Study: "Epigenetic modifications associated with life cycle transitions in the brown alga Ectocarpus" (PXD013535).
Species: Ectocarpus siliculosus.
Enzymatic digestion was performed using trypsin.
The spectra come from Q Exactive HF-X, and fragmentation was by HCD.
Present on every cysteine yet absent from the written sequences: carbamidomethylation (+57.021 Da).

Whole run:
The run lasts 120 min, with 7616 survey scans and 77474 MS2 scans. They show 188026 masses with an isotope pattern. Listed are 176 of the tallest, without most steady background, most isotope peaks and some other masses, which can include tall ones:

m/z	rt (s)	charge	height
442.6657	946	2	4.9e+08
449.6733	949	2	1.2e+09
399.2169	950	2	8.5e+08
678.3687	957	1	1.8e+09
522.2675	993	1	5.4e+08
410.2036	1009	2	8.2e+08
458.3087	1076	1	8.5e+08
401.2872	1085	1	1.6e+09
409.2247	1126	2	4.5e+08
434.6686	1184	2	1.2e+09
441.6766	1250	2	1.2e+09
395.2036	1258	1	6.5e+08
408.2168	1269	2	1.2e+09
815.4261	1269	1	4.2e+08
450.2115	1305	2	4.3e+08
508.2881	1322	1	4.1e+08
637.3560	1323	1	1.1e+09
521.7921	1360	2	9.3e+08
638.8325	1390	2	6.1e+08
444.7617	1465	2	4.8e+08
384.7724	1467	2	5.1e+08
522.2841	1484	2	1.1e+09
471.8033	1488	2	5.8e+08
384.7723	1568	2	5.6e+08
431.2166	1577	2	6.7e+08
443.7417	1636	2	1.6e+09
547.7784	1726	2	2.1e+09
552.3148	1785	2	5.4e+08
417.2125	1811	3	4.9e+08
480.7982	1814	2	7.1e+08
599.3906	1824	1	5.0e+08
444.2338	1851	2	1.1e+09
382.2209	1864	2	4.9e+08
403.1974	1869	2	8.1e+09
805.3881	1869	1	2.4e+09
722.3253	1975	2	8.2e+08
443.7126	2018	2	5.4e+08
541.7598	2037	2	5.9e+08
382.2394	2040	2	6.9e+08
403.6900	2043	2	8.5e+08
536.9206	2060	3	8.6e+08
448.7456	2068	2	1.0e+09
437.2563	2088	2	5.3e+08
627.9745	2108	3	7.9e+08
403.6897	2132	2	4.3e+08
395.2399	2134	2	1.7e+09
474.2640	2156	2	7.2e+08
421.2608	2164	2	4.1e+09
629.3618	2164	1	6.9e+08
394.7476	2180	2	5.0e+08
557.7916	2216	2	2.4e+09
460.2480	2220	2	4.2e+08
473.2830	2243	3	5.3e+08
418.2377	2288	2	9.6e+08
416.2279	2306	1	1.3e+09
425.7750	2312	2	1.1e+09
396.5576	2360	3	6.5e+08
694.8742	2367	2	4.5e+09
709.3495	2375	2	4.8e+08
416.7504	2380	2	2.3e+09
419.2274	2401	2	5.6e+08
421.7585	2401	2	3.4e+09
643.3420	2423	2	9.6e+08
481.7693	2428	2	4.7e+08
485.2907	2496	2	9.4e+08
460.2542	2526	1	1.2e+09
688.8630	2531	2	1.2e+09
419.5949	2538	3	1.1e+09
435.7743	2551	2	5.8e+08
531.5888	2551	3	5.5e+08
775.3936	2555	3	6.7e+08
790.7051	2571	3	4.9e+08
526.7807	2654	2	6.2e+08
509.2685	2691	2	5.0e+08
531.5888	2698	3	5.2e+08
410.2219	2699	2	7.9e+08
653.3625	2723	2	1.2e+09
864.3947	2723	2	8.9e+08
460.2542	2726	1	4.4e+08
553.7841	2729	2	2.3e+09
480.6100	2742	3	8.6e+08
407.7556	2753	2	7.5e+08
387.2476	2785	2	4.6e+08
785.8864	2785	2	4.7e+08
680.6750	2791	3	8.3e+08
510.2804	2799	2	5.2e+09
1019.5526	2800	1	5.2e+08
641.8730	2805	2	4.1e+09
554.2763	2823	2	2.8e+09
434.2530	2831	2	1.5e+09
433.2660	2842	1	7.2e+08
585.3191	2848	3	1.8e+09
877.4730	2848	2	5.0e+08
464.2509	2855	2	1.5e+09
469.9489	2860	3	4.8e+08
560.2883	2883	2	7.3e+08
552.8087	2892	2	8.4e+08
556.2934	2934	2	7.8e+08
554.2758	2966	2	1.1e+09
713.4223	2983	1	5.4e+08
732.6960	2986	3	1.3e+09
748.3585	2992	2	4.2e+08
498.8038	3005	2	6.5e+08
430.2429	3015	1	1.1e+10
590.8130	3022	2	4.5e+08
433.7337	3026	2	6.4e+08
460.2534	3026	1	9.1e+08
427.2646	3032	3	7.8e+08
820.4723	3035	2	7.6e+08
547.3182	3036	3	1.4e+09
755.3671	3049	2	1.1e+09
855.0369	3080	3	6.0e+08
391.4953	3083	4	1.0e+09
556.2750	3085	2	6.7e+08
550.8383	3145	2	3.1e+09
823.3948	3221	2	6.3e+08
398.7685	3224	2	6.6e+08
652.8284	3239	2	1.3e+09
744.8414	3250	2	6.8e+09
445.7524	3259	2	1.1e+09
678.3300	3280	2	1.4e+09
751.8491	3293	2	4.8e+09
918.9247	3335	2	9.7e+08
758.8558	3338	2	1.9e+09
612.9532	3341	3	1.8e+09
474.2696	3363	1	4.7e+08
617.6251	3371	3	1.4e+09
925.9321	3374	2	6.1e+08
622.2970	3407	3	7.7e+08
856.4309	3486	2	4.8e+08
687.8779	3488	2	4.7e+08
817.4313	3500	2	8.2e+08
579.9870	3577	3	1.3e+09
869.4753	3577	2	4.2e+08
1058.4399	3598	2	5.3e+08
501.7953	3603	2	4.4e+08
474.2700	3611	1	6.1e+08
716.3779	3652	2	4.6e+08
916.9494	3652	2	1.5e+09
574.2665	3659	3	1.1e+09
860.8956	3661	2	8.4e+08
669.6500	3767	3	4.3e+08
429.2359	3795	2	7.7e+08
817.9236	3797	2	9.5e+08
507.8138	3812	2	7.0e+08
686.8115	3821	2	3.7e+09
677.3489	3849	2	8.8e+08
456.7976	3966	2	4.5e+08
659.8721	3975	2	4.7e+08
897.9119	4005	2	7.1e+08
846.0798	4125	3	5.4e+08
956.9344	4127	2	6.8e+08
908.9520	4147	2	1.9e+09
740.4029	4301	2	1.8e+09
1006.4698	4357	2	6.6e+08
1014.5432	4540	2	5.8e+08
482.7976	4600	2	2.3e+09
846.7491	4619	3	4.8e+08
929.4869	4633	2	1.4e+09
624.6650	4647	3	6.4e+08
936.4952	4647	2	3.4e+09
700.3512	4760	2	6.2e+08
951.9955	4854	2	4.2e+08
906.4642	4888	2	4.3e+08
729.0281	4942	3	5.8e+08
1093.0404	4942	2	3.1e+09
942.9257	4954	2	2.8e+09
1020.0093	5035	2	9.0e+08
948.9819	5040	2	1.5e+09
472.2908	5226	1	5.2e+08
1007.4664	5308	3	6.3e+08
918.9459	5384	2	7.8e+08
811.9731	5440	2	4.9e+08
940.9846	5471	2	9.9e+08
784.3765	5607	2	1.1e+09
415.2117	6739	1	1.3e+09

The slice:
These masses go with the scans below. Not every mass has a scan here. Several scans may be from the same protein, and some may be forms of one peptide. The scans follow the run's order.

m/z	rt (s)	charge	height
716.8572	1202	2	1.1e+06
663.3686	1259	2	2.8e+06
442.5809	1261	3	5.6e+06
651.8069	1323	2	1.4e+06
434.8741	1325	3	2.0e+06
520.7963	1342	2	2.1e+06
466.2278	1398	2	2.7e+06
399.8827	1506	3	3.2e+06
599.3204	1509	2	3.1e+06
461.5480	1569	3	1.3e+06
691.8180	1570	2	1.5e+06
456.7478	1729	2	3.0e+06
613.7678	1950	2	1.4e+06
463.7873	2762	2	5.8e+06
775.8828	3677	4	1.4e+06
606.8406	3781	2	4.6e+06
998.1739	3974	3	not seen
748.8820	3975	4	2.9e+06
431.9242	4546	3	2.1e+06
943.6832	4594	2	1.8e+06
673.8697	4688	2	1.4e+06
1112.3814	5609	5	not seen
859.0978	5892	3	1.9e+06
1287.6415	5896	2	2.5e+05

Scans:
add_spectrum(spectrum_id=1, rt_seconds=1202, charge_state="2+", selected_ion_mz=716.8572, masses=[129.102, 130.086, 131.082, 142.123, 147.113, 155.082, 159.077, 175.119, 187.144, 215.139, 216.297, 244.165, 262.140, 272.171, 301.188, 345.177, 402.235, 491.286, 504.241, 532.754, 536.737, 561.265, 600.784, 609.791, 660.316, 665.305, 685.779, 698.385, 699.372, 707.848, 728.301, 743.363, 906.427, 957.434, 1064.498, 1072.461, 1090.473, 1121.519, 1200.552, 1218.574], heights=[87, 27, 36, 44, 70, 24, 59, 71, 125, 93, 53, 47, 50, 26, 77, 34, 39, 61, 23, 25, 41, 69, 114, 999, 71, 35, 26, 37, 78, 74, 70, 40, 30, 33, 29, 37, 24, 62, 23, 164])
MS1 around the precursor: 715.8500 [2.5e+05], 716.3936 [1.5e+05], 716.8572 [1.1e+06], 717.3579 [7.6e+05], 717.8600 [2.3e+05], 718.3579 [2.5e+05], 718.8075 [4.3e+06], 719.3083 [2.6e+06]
Interpreted peaks:
- 147.113: y1
- 262.140: y2
- 491.286: y4
- 743.363: y6
- 906.427: y7
- 504.241: y8 2+
- 1064.498: y9
- 532.754: y9 2+
- 1121.519: y10
- 561.265: y10 2+
- 1218.574: y11
- 609.791: y11 2+
- 660.316: y12 2+
- 215.139: b2
- 129.102: y1-H2O
- 130.086: y1-NH3
- 1200.552: y11-H2O
- 600.784: y11-H2O 2+
- 187.144: a2
- 707.848: p-H2O 2+
- 131.082: internal GT-CO
- 155.082: internal PG
- 159.077: internal GT
- 345.177: internal DTK
Peptide candidates:
#1 LTPGGTYHDTKDK (confidence 0.99)
From: 41 kDa flavoprotein (Esi_0075_0050, D7G6I7)

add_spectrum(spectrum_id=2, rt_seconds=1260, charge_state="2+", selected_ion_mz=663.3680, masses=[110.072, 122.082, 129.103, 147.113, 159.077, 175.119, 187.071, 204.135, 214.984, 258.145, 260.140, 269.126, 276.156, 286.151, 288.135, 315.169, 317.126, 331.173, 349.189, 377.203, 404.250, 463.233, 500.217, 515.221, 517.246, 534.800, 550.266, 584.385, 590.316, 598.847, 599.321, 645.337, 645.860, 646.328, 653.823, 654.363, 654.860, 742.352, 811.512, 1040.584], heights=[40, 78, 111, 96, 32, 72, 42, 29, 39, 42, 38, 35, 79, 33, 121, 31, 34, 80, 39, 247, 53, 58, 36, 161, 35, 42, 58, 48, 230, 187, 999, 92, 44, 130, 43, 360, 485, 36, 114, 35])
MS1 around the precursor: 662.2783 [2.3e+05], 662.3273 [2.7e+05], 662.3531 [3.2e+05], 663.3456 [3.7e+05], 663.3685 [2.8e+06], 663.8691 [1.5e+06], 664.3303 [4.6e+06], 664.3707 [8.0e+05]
Interpreted peaks:
- 147.113: y1
- 584.385: y5
- 811.512: y7
- 1040.584: y9
- 598.847: y10 2+
- 286.151: b2
- 515.221: b4
- 742.352: b6
- 590.316: b10 2+
- 129.103: y1-H2O
- 269.126: b2-NH3
- 654.363: p-H2O 2+
- 654.860: p-NH3 2+
Peptide candidates:
#1 ERNDVQPALRK (confidence 0.99)
From: Uncharacterized protein (Esi_0079_0073, D7G6P4)

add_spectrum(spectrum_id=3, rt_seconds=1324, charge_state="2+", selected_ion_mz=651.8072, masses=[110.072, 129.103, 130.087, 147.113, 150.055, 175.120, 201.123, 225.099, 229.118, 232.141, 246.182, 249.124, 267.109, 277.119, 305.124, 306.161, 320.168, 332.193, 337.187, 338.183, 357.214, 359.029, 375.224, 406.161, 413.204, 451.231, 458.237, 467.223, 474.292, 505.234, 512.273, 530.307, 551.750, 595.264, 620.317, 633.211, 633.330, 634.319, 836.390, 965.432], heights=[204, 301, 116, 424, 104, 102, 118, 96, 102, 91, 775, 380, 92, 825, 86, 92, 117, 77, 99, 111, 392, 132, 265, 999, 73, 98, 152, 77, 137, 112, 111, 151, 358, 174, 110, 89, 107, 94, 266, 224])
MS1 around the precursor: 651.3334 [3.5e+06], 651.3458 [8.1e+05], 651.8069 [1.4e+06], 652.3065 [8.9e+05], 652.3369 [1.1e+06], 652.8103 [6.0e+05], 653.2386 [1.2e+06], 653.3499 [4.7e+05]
Interpreted peaks:
- 175.120: y1
- 232.141: y2
- 458.237: y4
- 836.390: y7
- 965.432: y8
- 551.750: y9 2+
- 595.264: y10 2+
- 201.123: b2
- 338.183: b3
- 467.223: b4
- 320.168: b3-H2O
- 110.072: immonium H
Peptide candidates:
#1 ISHESYQPEGR (confidence 0.99)
From: 41 kDa flavoprotein (Esi_0075_0050, D7G6I7)

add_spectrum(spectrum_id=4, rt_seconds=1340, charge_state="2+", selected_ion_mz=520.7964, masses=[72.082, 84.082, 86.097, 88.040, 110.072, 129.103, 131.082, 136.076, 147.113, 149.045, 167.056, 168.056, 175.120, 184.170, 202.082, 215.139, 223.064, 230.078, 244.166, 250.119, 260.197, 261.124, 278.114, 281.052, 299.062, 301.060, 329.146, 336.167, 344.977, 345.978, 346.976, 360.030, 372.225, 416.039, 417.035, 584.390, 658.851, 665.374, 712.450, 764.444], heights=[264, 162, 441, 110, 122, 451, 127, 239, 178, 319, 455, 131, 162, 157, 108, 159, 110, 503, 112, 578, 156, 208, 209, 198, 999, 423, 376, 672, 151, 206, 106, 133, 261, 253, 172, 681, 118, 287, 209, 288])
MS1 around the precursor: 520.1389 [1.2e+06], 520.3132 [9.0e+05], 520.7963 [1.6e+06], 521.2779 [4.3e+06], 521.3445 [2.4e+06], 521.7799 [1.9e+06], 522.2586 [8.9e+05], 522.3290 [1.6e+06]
Relative to scan 2, the neutral mass is about 285.14 Da lighter. Recurring here: that scan's y1 and y5. Shifted by that mass: that scan's b4 to 230.078 (b2 here).
Interpreted peaks:
- 147.113: y1
- 584.390: y5
- 712.450: y6
- 230.078: b2
- 329.146: b3
- 129.103: y1-H2O
- 202.082: a2
- 72.082: immonium V
- 84.082: immonium K-NH3
- 86.097: immonium L/I
- 88.040: immonium D
Peptide candidates:
#1 NDVQPALRK (confidence 0.60)
From: Uncharacterized protein (Esi_0079_0073, D7G6P4), if the peptide is right

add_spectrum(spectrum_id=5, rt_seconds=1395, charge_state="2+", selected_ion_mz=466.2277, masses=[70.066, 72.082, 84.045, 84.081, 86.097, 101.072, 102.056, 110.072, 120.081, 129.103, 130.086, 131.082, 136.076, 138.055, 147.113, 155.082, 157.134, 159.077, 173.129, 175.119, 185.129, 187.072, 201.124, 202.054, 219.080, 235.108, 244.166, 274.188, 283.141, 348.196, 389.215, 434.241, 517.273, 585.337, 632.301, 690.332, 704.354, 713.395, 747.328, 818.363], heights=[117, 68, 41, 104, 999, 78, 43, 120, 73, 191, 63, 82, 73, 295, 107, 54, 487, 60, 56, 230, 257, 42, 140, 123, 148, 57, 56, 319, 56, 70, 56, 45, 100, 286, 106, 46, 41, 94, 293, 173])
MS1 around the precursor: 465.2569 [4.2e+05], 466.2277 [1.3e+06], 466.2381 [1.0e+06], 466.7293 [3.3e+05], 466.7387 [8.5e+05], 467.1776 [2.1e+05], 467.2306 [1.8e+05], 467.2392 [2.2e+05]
Interpreted peaks:
- 175.119: y1
- 274.188: y2
- 389.215: y3
- 517.273: y4
- 632.301: y5
- 747.328: y6
- 818.363: y7
- 185.129: b2
- 157.134: a2
- 159.077: internal AD-CO
- 187.072: internal AD
- 72.082: immonium V
- 84.045: immonium Q-NH3
- 86.097: immonium L/I
- 101.072: immonium Q
Peptide candidates:
#1 LADDQDVR (confidence 0.99)
From: 41 kDa flavoprotein (Esi_0075_0050, D7G6I7)

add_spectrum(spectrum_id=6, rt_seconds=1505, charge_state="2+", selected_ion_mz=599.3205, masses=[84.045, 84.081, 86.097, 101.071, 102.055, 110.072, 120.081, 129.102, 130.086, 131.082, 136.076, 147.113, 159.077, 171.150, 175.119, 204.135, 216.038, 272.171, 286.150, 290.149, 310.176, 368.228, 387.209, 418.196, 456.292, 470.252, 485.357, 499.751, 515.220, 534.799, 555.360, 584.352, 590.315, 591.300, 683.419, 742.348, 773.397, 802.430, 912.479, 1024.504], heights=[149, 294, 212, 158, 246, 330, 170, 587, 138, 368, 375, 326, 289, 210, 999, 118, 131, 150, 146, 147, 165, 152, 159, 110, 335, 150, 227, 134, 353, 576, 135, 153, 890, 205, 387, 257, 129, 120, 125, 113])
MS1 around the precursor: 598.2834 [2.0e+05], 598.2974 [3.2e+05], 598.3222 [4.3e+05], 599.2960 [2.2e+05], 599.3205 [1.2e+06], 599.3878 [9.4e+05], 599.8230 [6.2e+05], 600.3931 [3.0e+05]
Compared with scan 2, the neutral mass is about 128.10 Da lighter. Recurring here: that scan's b2, b4 and b6. Shifted by that mass, divided by the ion's charge: scan 2's y5 to 456.292 (y4 here), y7 to 683.419 (y6 here), y10 2+ to 534.799 (y9 2+ here).
Interpreted peaks:
- 175.119: y1
- 456.292: y4
- 584.352: y5
- 683.419: y6
- 534.799: y9 2+
- 286.150: b2
- 515.220: b4
- 742.348: b6
- 102.055: a1
- 590.315: p-H2O 2+
- 84.045: immonium E-H2O
- 86.097: immonium L/I
- 101.071: immonium Q
Peptide candidates:
#1 ERNDVQPALR (confidence 0.99)
From: Uncharacterized protein (Esi_0079_0073, D7G6P4)

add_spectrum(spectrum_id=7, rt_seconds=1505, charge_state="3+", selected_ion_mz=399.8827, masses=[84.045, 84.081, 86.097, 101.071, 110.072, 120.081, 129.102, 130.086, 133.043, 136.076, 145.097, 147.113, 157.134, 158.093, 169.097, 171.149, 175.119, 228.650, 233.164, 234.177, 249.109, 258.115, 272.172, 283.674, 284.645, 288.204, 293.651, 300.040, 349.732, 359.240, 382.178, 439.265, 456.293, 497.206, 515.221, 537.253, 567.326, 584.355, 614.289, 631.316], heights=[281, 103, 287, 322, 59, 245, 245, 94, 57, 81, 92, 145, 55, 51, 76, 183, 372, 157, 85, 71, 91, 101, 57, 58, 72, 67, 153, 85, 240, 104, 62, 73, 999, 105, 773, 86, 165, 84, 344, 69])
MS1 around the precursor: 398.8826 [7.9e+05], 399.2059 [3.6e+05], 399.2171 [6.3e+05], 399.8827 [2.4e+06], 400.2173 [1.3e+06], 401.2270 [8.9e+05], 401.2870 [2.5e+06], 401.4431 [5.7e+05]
Same neutral mass as scan 6, at another charge and at about the same time. The peaks in common include that scan's b4, y1, y4 and y5.
Interpreted peaks:
- 175.119: y1
- 288.204: y2
- 359.240: y3
- 456.293: y4
- 228.650: y4 2+
- 584.355: y5
- 515.221: b4
- 258.115: b4 2+
- 614.289: b5
- 158.093: y1-NH3
- 439.265: y4-NH3
- 567.326: y5-NH3
- 497.206: b4-H2O
- 249.109: b4-H2O 2+
- 169.097: internal PA
- 84.045: immonium E-H2O
- 86.097: immonium L/I
- 101.071: immonium Q
Peptide candidates:
#1 ERNDVQPALR (confidence 0.99)
From: Uncharacterized protein (Esi_0079_0073, D7G6P4)

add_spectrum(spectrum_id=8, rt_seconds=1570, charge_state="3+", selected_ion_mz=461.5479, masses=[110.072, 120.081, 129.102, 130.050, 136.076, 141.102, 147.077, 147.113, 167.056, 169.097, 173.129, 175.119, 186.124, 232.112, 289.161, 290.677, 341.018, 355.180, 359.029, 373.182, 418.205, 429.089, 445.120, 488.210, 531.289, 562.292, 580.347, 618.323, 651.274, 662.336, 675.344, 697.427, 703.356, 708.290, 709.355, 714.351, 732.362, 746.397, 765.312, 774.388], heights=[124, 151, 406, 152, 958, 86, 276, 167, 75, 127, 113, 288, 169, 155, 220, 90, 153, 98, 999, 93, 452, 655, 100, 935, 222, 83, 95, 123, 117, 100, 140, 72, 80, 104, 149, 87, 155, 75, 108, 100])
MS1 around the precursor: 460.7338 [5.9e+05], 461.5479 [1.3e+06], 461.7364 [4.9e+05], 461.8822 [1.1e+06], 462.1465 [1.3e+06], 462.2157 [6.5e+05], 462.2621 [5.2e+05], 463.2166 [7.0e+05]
Interpreted peaks:
- 175.119: y1
- 289.161: y2
- 418.205: y3
- 531.289: y4
- 618.323: y5
- 675.344: y6
- 732.362: y7
- 373.182: b3
- 488.210: b4
- 651.274: b5
- 708.290: b6
- 765.312: b7
- 714.351: y7-H2O
- 136.076: immonium Y
Peptide candidates:
#1 RTDDYGGSLENR (confidence 0.99)
From: 41 kDa flavoprotein (Esi_0075_0050, D7G6I7)

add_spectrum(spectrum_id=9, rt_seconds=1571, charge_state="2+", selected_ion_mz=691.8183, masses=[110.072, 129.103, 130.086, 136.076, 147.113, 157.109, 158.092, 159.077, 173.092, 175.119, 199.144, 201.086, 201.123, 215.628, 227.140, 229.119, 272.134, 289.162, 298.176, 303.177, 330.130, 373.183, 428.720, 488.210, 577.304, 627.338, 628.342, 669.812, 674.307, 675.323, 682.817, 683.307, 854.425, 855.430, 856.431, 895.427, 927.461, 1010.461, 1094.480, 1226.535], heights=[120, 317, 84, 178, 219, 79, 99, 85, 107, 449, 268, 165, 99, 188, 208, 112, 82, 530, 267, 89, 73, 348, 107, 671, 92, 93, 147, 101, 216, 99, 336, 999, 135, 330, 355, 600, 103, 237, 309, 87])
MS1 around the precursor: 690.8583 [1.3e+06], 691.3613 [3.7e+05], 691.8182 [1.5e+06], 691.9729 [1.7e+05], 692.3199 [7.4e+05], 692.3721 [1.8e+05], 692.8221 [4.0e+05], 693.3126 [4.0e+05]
Same neutral mass as scan 8, in a different charge state and at about the same time. The peaks in common include scan 8's b3, b4, y1 and y2.
Interpreted peaks:
- 175.119: y1
- 289.162: y2
- 895.427: y8
- 1010.461: y9
- 1226.535: y11
- 373.183: b3
- 488.210: b4
- 1094.480: b10
- 157.109: y1-H2O
- 158.092: y1-NH3
- 272.134: y2-NH3
- 682.817: p-H2O 2+
- 683.307: p-NH3 2+
- 201.123: internal SL
- 136.076: immonium Y
Peptide candidates:
#1 RTDDYGGSLENR (confidence 0.90)
From: 41 kDa flavoprotein (Esi_0075_0050, D7G6I7)

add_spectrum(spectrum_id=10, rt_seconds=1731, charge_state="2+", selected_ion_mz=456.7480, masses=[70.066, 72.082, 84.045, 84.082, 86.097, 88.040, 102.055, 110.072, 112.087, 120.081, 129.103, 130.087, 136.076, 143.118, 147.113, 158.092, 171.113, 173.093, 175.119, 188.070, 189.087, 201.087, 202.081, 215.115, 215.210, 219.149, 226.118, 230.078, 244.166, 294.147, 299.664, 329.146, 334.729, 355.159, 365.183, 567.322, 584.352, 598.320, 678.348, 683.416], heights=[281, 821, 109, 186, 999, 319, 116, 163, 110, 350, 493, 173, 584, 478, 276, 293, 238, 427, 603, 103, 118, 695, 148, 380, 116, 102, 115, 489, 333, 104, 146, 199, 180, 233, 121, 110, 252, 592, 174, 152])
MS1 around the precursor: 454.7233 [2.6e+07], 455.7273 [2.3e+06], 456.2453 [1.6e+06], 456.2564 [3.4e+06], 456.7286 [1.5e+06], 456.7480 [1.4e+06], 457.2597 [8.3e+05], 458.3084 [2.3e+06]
Compared with scan 7, the neutral mass is about 285.14 Da lighter. Recurring here: scan 7's y1 and y5. Moved by the same mass: scan 7's b4 to 230.078 (b2 here), b5 to 329.146 (b3 here).
Interpreted peaks:
- 175.119: y1
- 584.352: y5
- 683.416: y6
- 230.078: b2
- 329.146: b3
- 158.092: y1-NH3
- 567.322: y5-NH3
- 202.081: a2
- 70.066: immonium P
- 72.082: immonium V
- 84.045: immonium Q-NH3
- 86.097: immonium L/I
- 88.040: immonium D
- 112.087: immonium R-NH3
Peptide candidates:
#1 NDVQPALR (confidence 0.90)
From: Uncharacterized protein (Esi_0079_0073, D7G6P4)

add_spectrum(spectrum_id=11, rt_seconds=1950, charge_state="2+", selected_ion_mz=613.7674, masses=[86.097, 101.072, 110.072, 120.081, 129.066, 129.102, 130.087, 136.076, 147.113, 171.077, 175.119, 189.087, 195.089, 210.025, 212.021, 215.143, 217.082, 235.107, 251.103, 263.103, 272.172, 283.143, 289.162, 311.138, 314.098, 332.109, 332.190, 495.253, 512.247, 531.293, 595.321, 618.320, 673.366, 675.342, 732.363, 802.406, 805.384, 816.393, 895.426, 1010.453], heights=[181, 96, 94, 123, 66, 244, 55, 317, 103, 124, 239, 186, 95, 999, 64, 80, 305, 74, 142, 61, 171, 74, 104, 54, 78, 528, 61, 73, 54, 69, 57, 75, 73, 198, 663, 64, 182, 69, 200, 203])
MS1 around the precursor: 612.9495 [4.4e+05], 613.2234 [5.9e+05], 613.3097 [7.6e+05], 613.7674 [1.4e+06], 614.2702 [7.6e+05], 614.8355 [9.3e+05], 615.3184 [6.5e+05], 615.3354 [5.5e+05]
Compared with scan 8, the neutral mass is about 156.10 Da lighter. Recurring here: scan 8's y1, y2, y4, y5, y6 and y7. Shifted by that mass: scan 8's b3 to 217.082 (b2 here), b4 to 332.109 (b3 here).
Interpreted peaks:
- 175.119: y1
- 289.162: y2
- 531.293: y4
- 618.320: y5
- 675.342: y6
- 732.363: y7
- 895.426: y8
- 1010.453: y9
- 217.082: b2
- 332.109: b3
- 314.098: b3-H2O
- 189.087: a2
- 86.097: immonium L/I
- 136.076: immonium Y
Peptide candidates:
#1 TDDYGGSLENR (confidence 0.99)
From: 41 kDa flavoprotein (Esi_0075_0050, D7G6I7)

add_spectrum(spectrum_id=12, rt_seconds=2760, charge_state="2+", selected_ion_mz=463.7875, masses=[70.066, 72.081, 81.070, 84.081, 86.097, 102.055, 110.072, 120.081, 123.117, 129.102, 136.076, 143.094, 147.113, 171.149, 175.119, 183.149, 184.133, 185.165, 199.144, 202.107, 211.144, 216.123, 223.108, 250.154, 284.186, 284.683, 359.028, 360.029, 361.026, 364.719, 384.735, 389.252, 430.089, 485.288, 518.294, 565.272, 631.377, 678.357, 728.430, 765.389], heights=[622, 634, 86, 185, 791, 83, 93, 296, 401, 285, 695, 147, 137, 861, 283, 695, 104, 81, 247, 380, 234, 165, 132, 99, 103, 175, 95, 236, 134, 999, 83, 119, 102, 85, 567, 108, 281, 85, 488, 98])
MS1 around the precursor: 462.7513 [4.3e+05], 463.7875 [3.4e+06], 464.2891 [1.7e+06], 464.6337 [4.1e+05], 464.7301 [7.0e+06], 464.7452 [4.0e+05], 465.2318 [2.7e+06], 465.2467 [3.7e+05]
Interpreted peaks:
- 175.119: y1
- 389.252: y3
- 518.294: y4
- 631.377: y5
- 728.430: y6
- 364.719: y6 2+
- 199.144: b2
- 171.149: a2
- 183.149: internal PI-CO
- 211.144: internal PI
- 70.066: immonium P
- 72.081: immonium V
- 86.097: immonium L/I
- 102.055: immonium E
Peptide candidates:
#1 VVPIETIR (confidence 0.99)
From: 41 kDa flavoprotein (Esi_0075_0050, D7G6I7)

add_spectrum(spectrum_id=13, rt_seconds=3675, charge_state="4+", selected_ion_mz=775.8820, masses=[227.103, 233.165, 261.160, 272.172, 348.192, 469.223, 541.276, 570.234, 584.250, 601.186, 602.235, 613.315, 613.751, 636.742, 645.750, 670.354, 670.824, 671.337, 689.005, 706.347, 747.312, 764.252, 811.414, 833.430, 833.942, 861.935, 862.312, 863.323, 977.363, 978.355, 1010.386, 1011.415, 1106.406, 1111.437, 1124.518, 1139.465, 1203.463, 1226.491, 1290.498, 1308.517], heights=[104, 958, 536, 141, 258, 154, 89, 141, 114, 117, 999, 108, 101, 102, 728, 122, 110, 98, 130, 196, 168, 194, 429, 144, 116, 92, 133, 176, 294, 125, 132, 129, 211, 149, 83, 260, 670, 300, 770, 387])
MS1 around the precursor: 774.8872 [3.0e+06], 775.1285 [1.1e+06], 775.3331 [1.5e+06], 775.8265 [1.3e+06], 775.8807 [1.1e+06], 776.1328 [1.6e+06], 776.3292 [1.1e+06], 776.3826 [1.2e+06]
Interpreted peaks: none
Peptide candidates: none found
Seems to contain ions of: FISPEDDYDFM(ox)R (2+, m/z 775.83): b2 261.160, b3 348.192, y3 469.223, y4 584.250, y5 747.312, y7 977.363, y8 1106.406, y9 1203.463, y10 1290.498

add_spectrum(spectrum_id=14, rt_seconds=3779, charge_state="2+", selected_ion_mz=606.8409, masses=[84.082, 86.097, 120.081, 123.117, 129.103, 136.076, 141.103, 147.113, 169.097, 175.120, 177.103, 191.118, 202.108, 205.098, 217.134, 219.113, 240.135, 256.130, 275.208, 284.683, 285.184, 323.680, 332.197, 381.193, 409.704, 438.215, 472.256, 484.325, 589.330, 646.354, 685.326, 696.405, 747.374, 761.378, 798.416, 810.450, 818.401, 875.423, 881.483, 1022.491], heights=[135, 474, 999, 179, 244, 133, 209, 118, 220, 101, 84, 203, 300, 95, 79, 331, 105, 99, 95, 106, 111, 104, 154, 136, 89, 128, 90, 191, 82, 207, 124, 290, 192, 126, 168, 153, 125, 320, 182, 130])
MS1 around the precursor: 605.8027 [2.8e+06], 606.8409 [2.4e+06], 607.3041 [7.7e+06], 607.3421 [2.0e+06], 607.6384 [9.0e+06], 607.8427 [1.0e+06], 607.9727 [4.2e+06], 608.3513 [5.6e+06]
Interpreted peaks:
- 175.120: y1
- 484.325: y4
- 696.405: y6
- 810.450: y7
- 881.483: y8
- 219.113: b2
- 332.197: b3
- 191.118: a2
- 86.097: immonium L/I
- 120.081: immonium F
Peptide candidates:
#1 AFLANPDLPVR (confidence 0.99)
From: 41 kDa flavoprotein (Esi_0075_0050, D7G6I7)

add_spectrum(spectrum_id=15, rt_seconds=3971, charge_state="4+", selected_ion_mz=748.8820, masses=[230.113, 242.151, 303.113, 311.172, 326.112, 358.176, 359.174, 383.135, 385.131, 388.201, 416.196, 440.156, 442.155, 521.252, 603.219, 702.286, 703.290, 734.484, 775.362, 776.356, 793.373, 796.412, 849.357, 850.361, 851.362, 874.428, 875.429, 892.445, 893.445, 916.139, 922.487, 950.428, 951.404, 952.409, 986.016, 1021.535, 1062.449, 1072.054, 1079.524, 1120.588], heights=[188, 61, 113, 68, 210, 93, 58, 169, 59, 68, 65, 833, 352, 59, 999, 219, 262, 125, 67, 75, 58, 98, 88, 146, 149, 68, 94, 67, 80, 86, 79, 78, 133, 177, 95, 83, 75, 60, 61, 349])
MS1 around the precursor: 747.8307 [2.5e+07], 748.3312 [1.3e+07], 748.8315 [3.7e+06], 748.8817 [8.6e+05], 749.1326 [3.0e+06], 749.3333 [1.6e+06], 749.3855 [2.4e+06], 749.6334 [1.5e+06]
Interpreted peaks:
- 986.016: y18 2+
- 1021.535: y19 2+
- 1072.054: y20 2+
- 1120.588: y21 2+
- 796.412: y22 3+
- 230.113: b2
- 358.176: b3
- 1079.524: b10
Peptide candidates:
#1 TQQFTFPTAGASHYERPLNFVGTAPVR (confidence 0.90)
From: NADH dehydrogenase [ubiquinone] iron-sulfur protein 4, mitochondrial (NDA, D7FUB1)

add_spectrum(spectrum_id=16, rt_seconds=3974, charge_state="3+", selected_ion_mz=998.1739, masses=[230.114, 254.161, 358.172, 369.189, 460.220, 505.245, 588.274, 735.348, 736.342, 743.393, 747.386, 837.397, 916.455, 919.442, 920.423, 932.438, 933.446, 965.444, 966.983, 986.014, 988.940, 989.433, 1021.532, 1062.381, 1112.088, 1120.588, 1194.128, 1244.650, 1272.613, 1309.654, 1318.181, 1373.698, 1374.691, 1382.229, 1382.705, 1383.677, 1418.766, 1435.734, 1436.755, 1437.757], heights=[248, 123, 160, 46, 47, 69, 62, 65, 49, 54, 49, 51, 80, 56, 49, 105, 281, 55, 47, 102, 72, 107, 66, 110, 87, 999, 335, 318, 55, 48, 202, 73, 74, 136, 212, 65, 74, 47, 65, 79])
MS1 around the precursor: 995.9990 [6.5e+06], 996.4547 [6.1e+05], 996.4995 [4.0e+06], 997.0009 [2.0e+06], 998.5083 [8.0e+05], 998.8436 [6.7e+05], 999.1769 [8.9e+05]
The same neutral mass as scan 15, at another charge and at about the same time. The peaks in common include scan 15's b2, b3, y18 2+, y19 2+ and y21 2+.
Interpreted peaks:
- 986.014: y18 2+
- 1021.532: y19 2+
- 1120.588: y21 2+
- 1194.128: y22 2+
- 1244.650: y23 2+
- 1318.181: y24 2+
- 1382.229: y25 2+
- 230.114: b2
- 358.172: b3
- 505.245: b4
- 1112.088: y21-NH3 2+
- 1309.654: y24-NH3 2+
- 1373.698: y25-NH3 2+
- 588.274: b5-H2O
- 735.348: b6-H2O
- 736.342: b6-NH3
- 933.446: b8-H2O
- 254.161: internal RP
Peptide candidates:
#1 TQQFTFPTAGASHYERPLNFVGTAPVR (confidence 0.90)
From: NADH dehydrogenase [ubiquinone] iron-sulfur protein 4, mitochondrial (NDA, D7FUB1)

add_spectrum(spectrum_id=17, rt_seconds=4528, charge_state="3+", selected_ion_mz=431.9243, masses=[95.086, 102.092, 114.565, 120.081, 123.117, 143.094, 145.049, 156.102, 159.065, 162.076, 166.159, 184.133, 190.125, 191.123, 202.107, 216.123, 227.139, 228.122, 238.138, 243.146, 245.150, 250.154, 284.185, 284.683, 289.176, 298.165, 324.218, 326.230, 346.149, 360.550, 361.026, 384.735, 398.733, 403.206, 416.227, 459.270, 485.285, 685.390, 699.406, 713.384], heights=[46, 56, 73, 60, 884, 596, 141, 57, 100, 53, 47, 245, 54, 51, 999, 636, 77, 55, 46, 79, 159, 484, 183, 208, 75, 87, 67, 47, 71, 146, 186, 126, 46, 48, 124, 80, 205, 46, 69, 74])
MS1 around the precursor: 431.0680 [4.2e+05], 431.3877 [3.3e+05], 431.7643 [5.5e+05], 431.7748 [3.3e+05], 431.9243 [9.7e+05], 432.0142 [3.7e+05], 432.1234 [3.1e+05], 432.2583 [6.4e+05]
Interpreted peaks: none
Peptide candidates: not identified

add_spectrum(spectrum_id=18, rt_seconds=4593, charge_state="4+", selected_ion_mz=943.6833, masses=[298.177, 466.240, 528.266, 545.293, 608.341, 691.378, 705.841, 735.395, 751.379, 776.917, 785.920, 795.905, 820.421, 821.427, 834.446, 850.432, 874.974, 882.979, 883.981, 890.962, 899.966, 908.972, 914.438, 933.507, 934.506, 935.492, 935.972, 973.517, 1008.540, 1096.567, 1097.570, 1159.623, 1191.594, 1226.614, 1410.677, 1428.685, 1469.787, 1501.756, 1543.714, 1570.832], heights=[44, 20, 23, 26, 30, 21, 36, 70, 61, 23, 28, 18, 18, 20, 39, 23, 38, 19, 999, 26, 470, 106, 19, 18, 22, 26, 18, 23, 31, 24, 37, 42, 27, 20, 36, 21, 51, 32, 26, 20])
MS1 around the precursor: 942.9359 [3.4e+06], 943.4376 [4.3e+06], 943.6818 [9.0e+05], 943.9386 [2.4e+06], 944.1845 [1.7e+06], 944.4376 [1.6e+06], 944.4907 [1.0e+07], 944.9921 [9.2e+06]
Interpreted peaks:
- 466.240: y4
- 751.379: y7
- 914.438: y8
Peptide candidates:
#1 AFDGVLISNNRYDEKEDFGEGDLGESYDAVSFGR (confidence 0.60)
From: 41 kDa flavoprotein (Esi_0075_0050, D7G6I7), if the peptide is right

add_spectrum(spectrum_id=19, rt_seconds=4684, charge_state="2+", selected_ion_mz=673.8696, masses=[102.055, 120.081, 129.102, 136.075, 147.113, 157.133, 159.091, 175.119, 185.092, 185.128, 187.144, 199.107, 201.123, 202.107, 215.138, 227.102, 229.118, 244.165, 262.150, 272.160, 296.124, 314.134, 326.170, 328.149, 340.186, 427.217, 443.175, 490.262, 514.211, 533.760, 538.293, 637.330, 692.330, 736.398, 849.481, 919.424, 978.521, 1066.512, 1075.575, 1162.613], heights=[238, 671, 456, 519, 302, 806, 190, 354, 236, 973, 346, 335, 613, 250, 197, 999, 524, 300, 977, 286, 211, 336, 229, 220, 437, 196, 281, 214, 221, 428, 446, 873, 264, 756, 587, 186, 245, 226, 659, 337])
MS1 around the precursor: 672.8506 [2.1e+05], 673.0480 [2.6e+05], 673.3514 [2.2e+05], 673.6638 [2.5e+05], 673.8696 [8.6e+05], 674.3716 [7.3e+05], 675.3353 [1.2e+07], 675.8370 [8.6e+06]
Interpreted peaks:
- 175.119: y1
- 262.150: y2
- 490.262: y4
- 637.330: y5
- 736.398: y6
- 849.481: y7
- 978.521: y8
- 1075.575: y9
- 538.293: y9 2+
- 1162.613: y10
- 185.128: b2
- 272.160: b3
- 157.133: a2
- 244.165: a3
- 185.092: internal SP
- 199.107: internal PE-CO
- 201.123: internal LS
- 227.102: internal PE
- 229.118: internal LD
- 296.124: internal SPE-H2O
- 314.134: internal SPE
- 340.186: internal PEL
- 427.217: internal LSPE
- 102.055: immonium E
- 120.081: immonium F
Peptide candidates:
#1 ALSPELVFLDSR (confidence 0.99)
From: protein-serine/threonine phosphatase (PKG-lb, D8LMF6)

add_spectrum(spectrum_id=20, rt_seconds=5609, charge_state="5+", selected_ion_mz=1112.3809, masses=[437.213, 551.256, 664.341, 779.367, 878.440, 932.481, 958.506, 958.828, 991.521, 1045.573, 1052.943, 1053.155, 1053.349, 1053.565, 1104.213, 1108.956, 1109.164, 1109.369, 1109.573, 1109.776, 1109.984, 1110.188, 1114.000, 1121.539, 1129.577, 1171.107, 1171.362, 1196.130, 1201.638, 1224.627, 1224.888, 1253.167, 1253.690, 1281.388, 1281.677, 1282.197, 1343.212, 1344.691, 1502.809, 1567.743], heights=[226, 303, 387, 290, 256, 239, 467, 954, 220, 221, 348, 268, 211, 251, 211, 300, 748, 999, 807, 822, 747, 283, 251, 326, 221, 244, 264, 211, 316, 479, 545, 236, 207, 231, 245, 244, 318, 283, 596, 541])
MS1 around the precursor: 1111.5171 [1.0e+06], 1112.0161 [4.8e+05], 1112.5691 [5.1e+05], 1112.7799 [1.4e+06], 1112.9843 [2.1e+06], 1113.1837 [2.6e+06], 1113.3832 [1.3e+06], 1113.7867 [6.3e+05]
Interpreted peaks: none
Peptide candidates: unassigned

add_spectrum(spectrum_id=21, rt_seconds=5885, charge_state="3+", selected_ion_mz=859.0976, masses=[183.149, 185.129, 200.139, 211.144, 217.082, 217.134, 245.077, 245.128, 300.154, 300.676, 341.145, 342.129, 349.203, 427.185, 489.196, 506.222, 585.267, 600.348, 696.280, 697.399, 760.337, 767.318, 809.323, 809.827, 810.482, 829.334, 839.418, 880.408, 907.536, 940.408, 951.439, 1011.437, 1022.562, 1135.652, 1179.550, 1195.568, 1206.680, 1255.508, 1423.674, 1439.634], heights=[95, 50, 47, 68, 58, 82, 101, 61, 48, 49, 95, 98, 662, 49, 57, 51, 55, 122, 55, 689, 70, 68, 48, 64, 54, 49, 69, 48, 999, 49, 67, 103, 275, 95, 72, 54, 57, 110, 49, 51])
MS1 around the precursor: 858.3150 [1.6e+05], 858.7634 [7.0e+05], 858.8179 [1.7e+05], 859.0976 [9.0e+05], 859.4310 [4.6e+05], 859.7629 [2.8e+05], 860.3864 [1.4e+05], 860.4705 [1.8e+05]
Interpreted peaks:
- 600.348: y6
- 300.676: y6 2+
- 697.399: y7
- 349.203: y7 2+
- 810.482: y8
- 907.536: y9
- 1022.562: y10
- 1135.652: y11
- 1206.680: y12
- 245.077: b2
- 342.129: b3
- 489.196: b4
- 829.334: b7
- 1255.508: b11
- 1439.634: b13
- 217.082: a2
- 183.149: internal PL-CO
- 185.129: internal AL
- 211.144: internal PL
- 217.134: internal PF-CO
- 245.128: internal PF
- 300.154: internal ALD
- 341.145: internal PEN
- 427.185: internal PEEA
- 585.267: internal PFPEN
- 696.280: internal PENPEE
Peptide candidates:
#1 DEPFPENPEEALALDPLPPTVAGR isolated at M+1 (confidence 0.99)
From: NADH dehydrogenase [ubiquinone] iron-sulfur protein 4, mitochondrial (NDA, D7FUB1)

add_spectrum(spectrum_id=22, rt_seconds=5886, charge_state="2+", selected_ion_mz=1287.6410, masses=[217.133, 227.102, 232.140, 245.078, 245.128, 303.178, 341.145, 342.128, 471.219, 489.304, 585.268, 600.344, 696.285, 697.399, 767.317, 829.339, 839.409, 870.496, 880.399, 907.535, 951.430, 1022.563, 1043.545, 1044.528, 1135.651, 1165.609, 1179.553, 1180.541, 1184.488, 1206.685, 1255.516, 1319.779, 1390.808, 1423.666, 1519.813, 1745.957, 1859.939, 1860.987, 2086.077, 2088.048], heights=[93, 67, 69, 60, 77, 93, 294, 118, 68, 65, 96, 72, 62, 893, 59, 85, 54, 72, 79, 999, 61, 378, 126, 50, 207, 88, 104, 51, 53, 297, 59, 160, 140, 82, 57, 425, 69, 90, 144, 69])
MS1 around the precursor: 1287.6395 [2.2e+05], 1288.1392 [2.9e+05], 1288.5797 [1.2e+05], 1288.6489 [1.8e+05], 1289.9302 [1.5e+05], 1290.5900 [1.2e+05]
Interpreted peaks:
- 232.140: y2
- 303.178: y3
- 600.344: y6
- 697.399: y7
- 907.535: y9
- 1022.563: y10
- 1135.651: y11
- 1206.685: y12
- 1319.779: y13
- 1390.808: y14
- 1745.957: y17
- 2086.077: y20
- 1043.545: y20 2+
- 1165.609: y22 2+
- 245.078: b2
- 342.128: b3
- 829.339: b7
- 1184.488: b10
- 1255.516: b11
- 217.133: internal PF-CO
- 227.102: internal EP
- 245.128: internal PF
- 341.145: internal PEN
- 585.268: internal PFPEN
- 696.285: internal PENPEE
Peptide candidates:
#1 DEPFPENPEEALALDPLPPTVAGR (confidence 0.99)
From: NADH dehydrogenase [ubiquinone] iron-sulfur protein 4, mitochondrial (NDA, D7FUB1)

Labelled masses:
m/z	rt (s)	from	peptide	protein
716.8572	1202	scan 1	LTPGGTYHDTKDK	41 kDa flavoprotein (D7G6I7)
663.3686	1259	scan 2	ERNDVQPALRK	Uncharacterized protein (D7G6P4)
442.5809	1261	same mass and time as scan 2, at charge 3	ERNDVQPALRK	Uncharacterized protein (D7G6P4)
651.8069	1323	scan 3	ISHESYQPEGR	41 kDa flavoprotein (D7G6I7)
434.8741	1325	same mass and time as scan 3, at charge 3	ISHESYQPEGR	41 kDa flavoprotein (D7G6I7)
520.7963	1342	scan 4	NDVQPALRK (uncertain)	Uncharacterized protein (D7G6P4), if the peptide is right
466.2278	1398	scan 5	LADDQDVR	41 kDa flavoprotein (D7G6I7)
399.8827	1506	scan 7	ERNDVQPALR	Uncharacterized protein (D7G6P4)
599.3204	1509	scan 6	ERNDVQPALR	Uncharacterized protein (D7G6P4)
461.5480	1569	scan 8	RTDDYGGSLENR	41 kDa flavoprotein (D7G6I7)
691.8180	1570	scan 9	RTDDYGGSLENR	41 kDa flavoprotein (D7G6I7)
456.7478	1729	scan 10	NDVQPALR	Uncharacterized protein (D7G6P4)
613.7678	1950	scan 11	TDDYGGSLENR	41 kDa flavoprotein (D7G6I7)
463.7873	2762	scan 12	VVPIETIR	41 kDa flavoprotein (D7G6I7)
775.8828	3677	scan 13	unlabelled	-
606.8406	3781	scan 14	AFLANPDLPVR	41 kDa flavoprotein (D7G6I7)
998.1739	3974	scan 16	TQQFTFPTAGASHYERPLNFVGTAPVR	NDA
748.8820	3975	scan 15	TQQFTFPTAGASHYERPLNFVGTAPVR	NDA
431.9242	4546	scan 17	unlabelled	-
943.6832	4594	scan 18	AFDGVLISNNRYDEKEDFGEGDLGESYDAVSFGR (uncertain)	41 kDa flavoprotein (D7G6I7), if the peptide is right
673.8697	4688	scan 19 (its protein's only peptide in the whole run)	ALSPELVFLDSR	PKG-lb (rests on one peptide)
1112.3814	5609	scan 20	unlabelled	-
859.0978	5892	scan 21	DEPFPENPEEALALDPLPPTVAGR isolated at M+1	NDA
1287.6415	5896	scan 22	DEPFPENPEEALALDPLPPTVAGR	NDA

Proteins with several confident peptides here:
- Scans 1, 3, 5, 8, 9, 11, 12 and 14: 7 peptides of 41 kDa flavoprotein (Esi_0075_0050, D7G6I7). These scans cover residues 55-65, 143-154, 178-190, 217-224, 229-236 and 272-282 of its 313 residues. Scan 18 may belong here too.
- Scans 2, 6, 7 and 10: 3 peptides of Uncharacterized protein (Esi_0079_0073, D7G6P4). These scans cover residues 16-26 of its 94 residues. Scan 4 may belong here too.
- Scans 15, 16, 21 and 22: 2 peptides of NADH dehydrogenase [ubiquinone] iron-sulfur protein 4, mitochondrial (NDA, D7FUB1). These scans cover residues 76-99 and 207-233 of its 241 residues.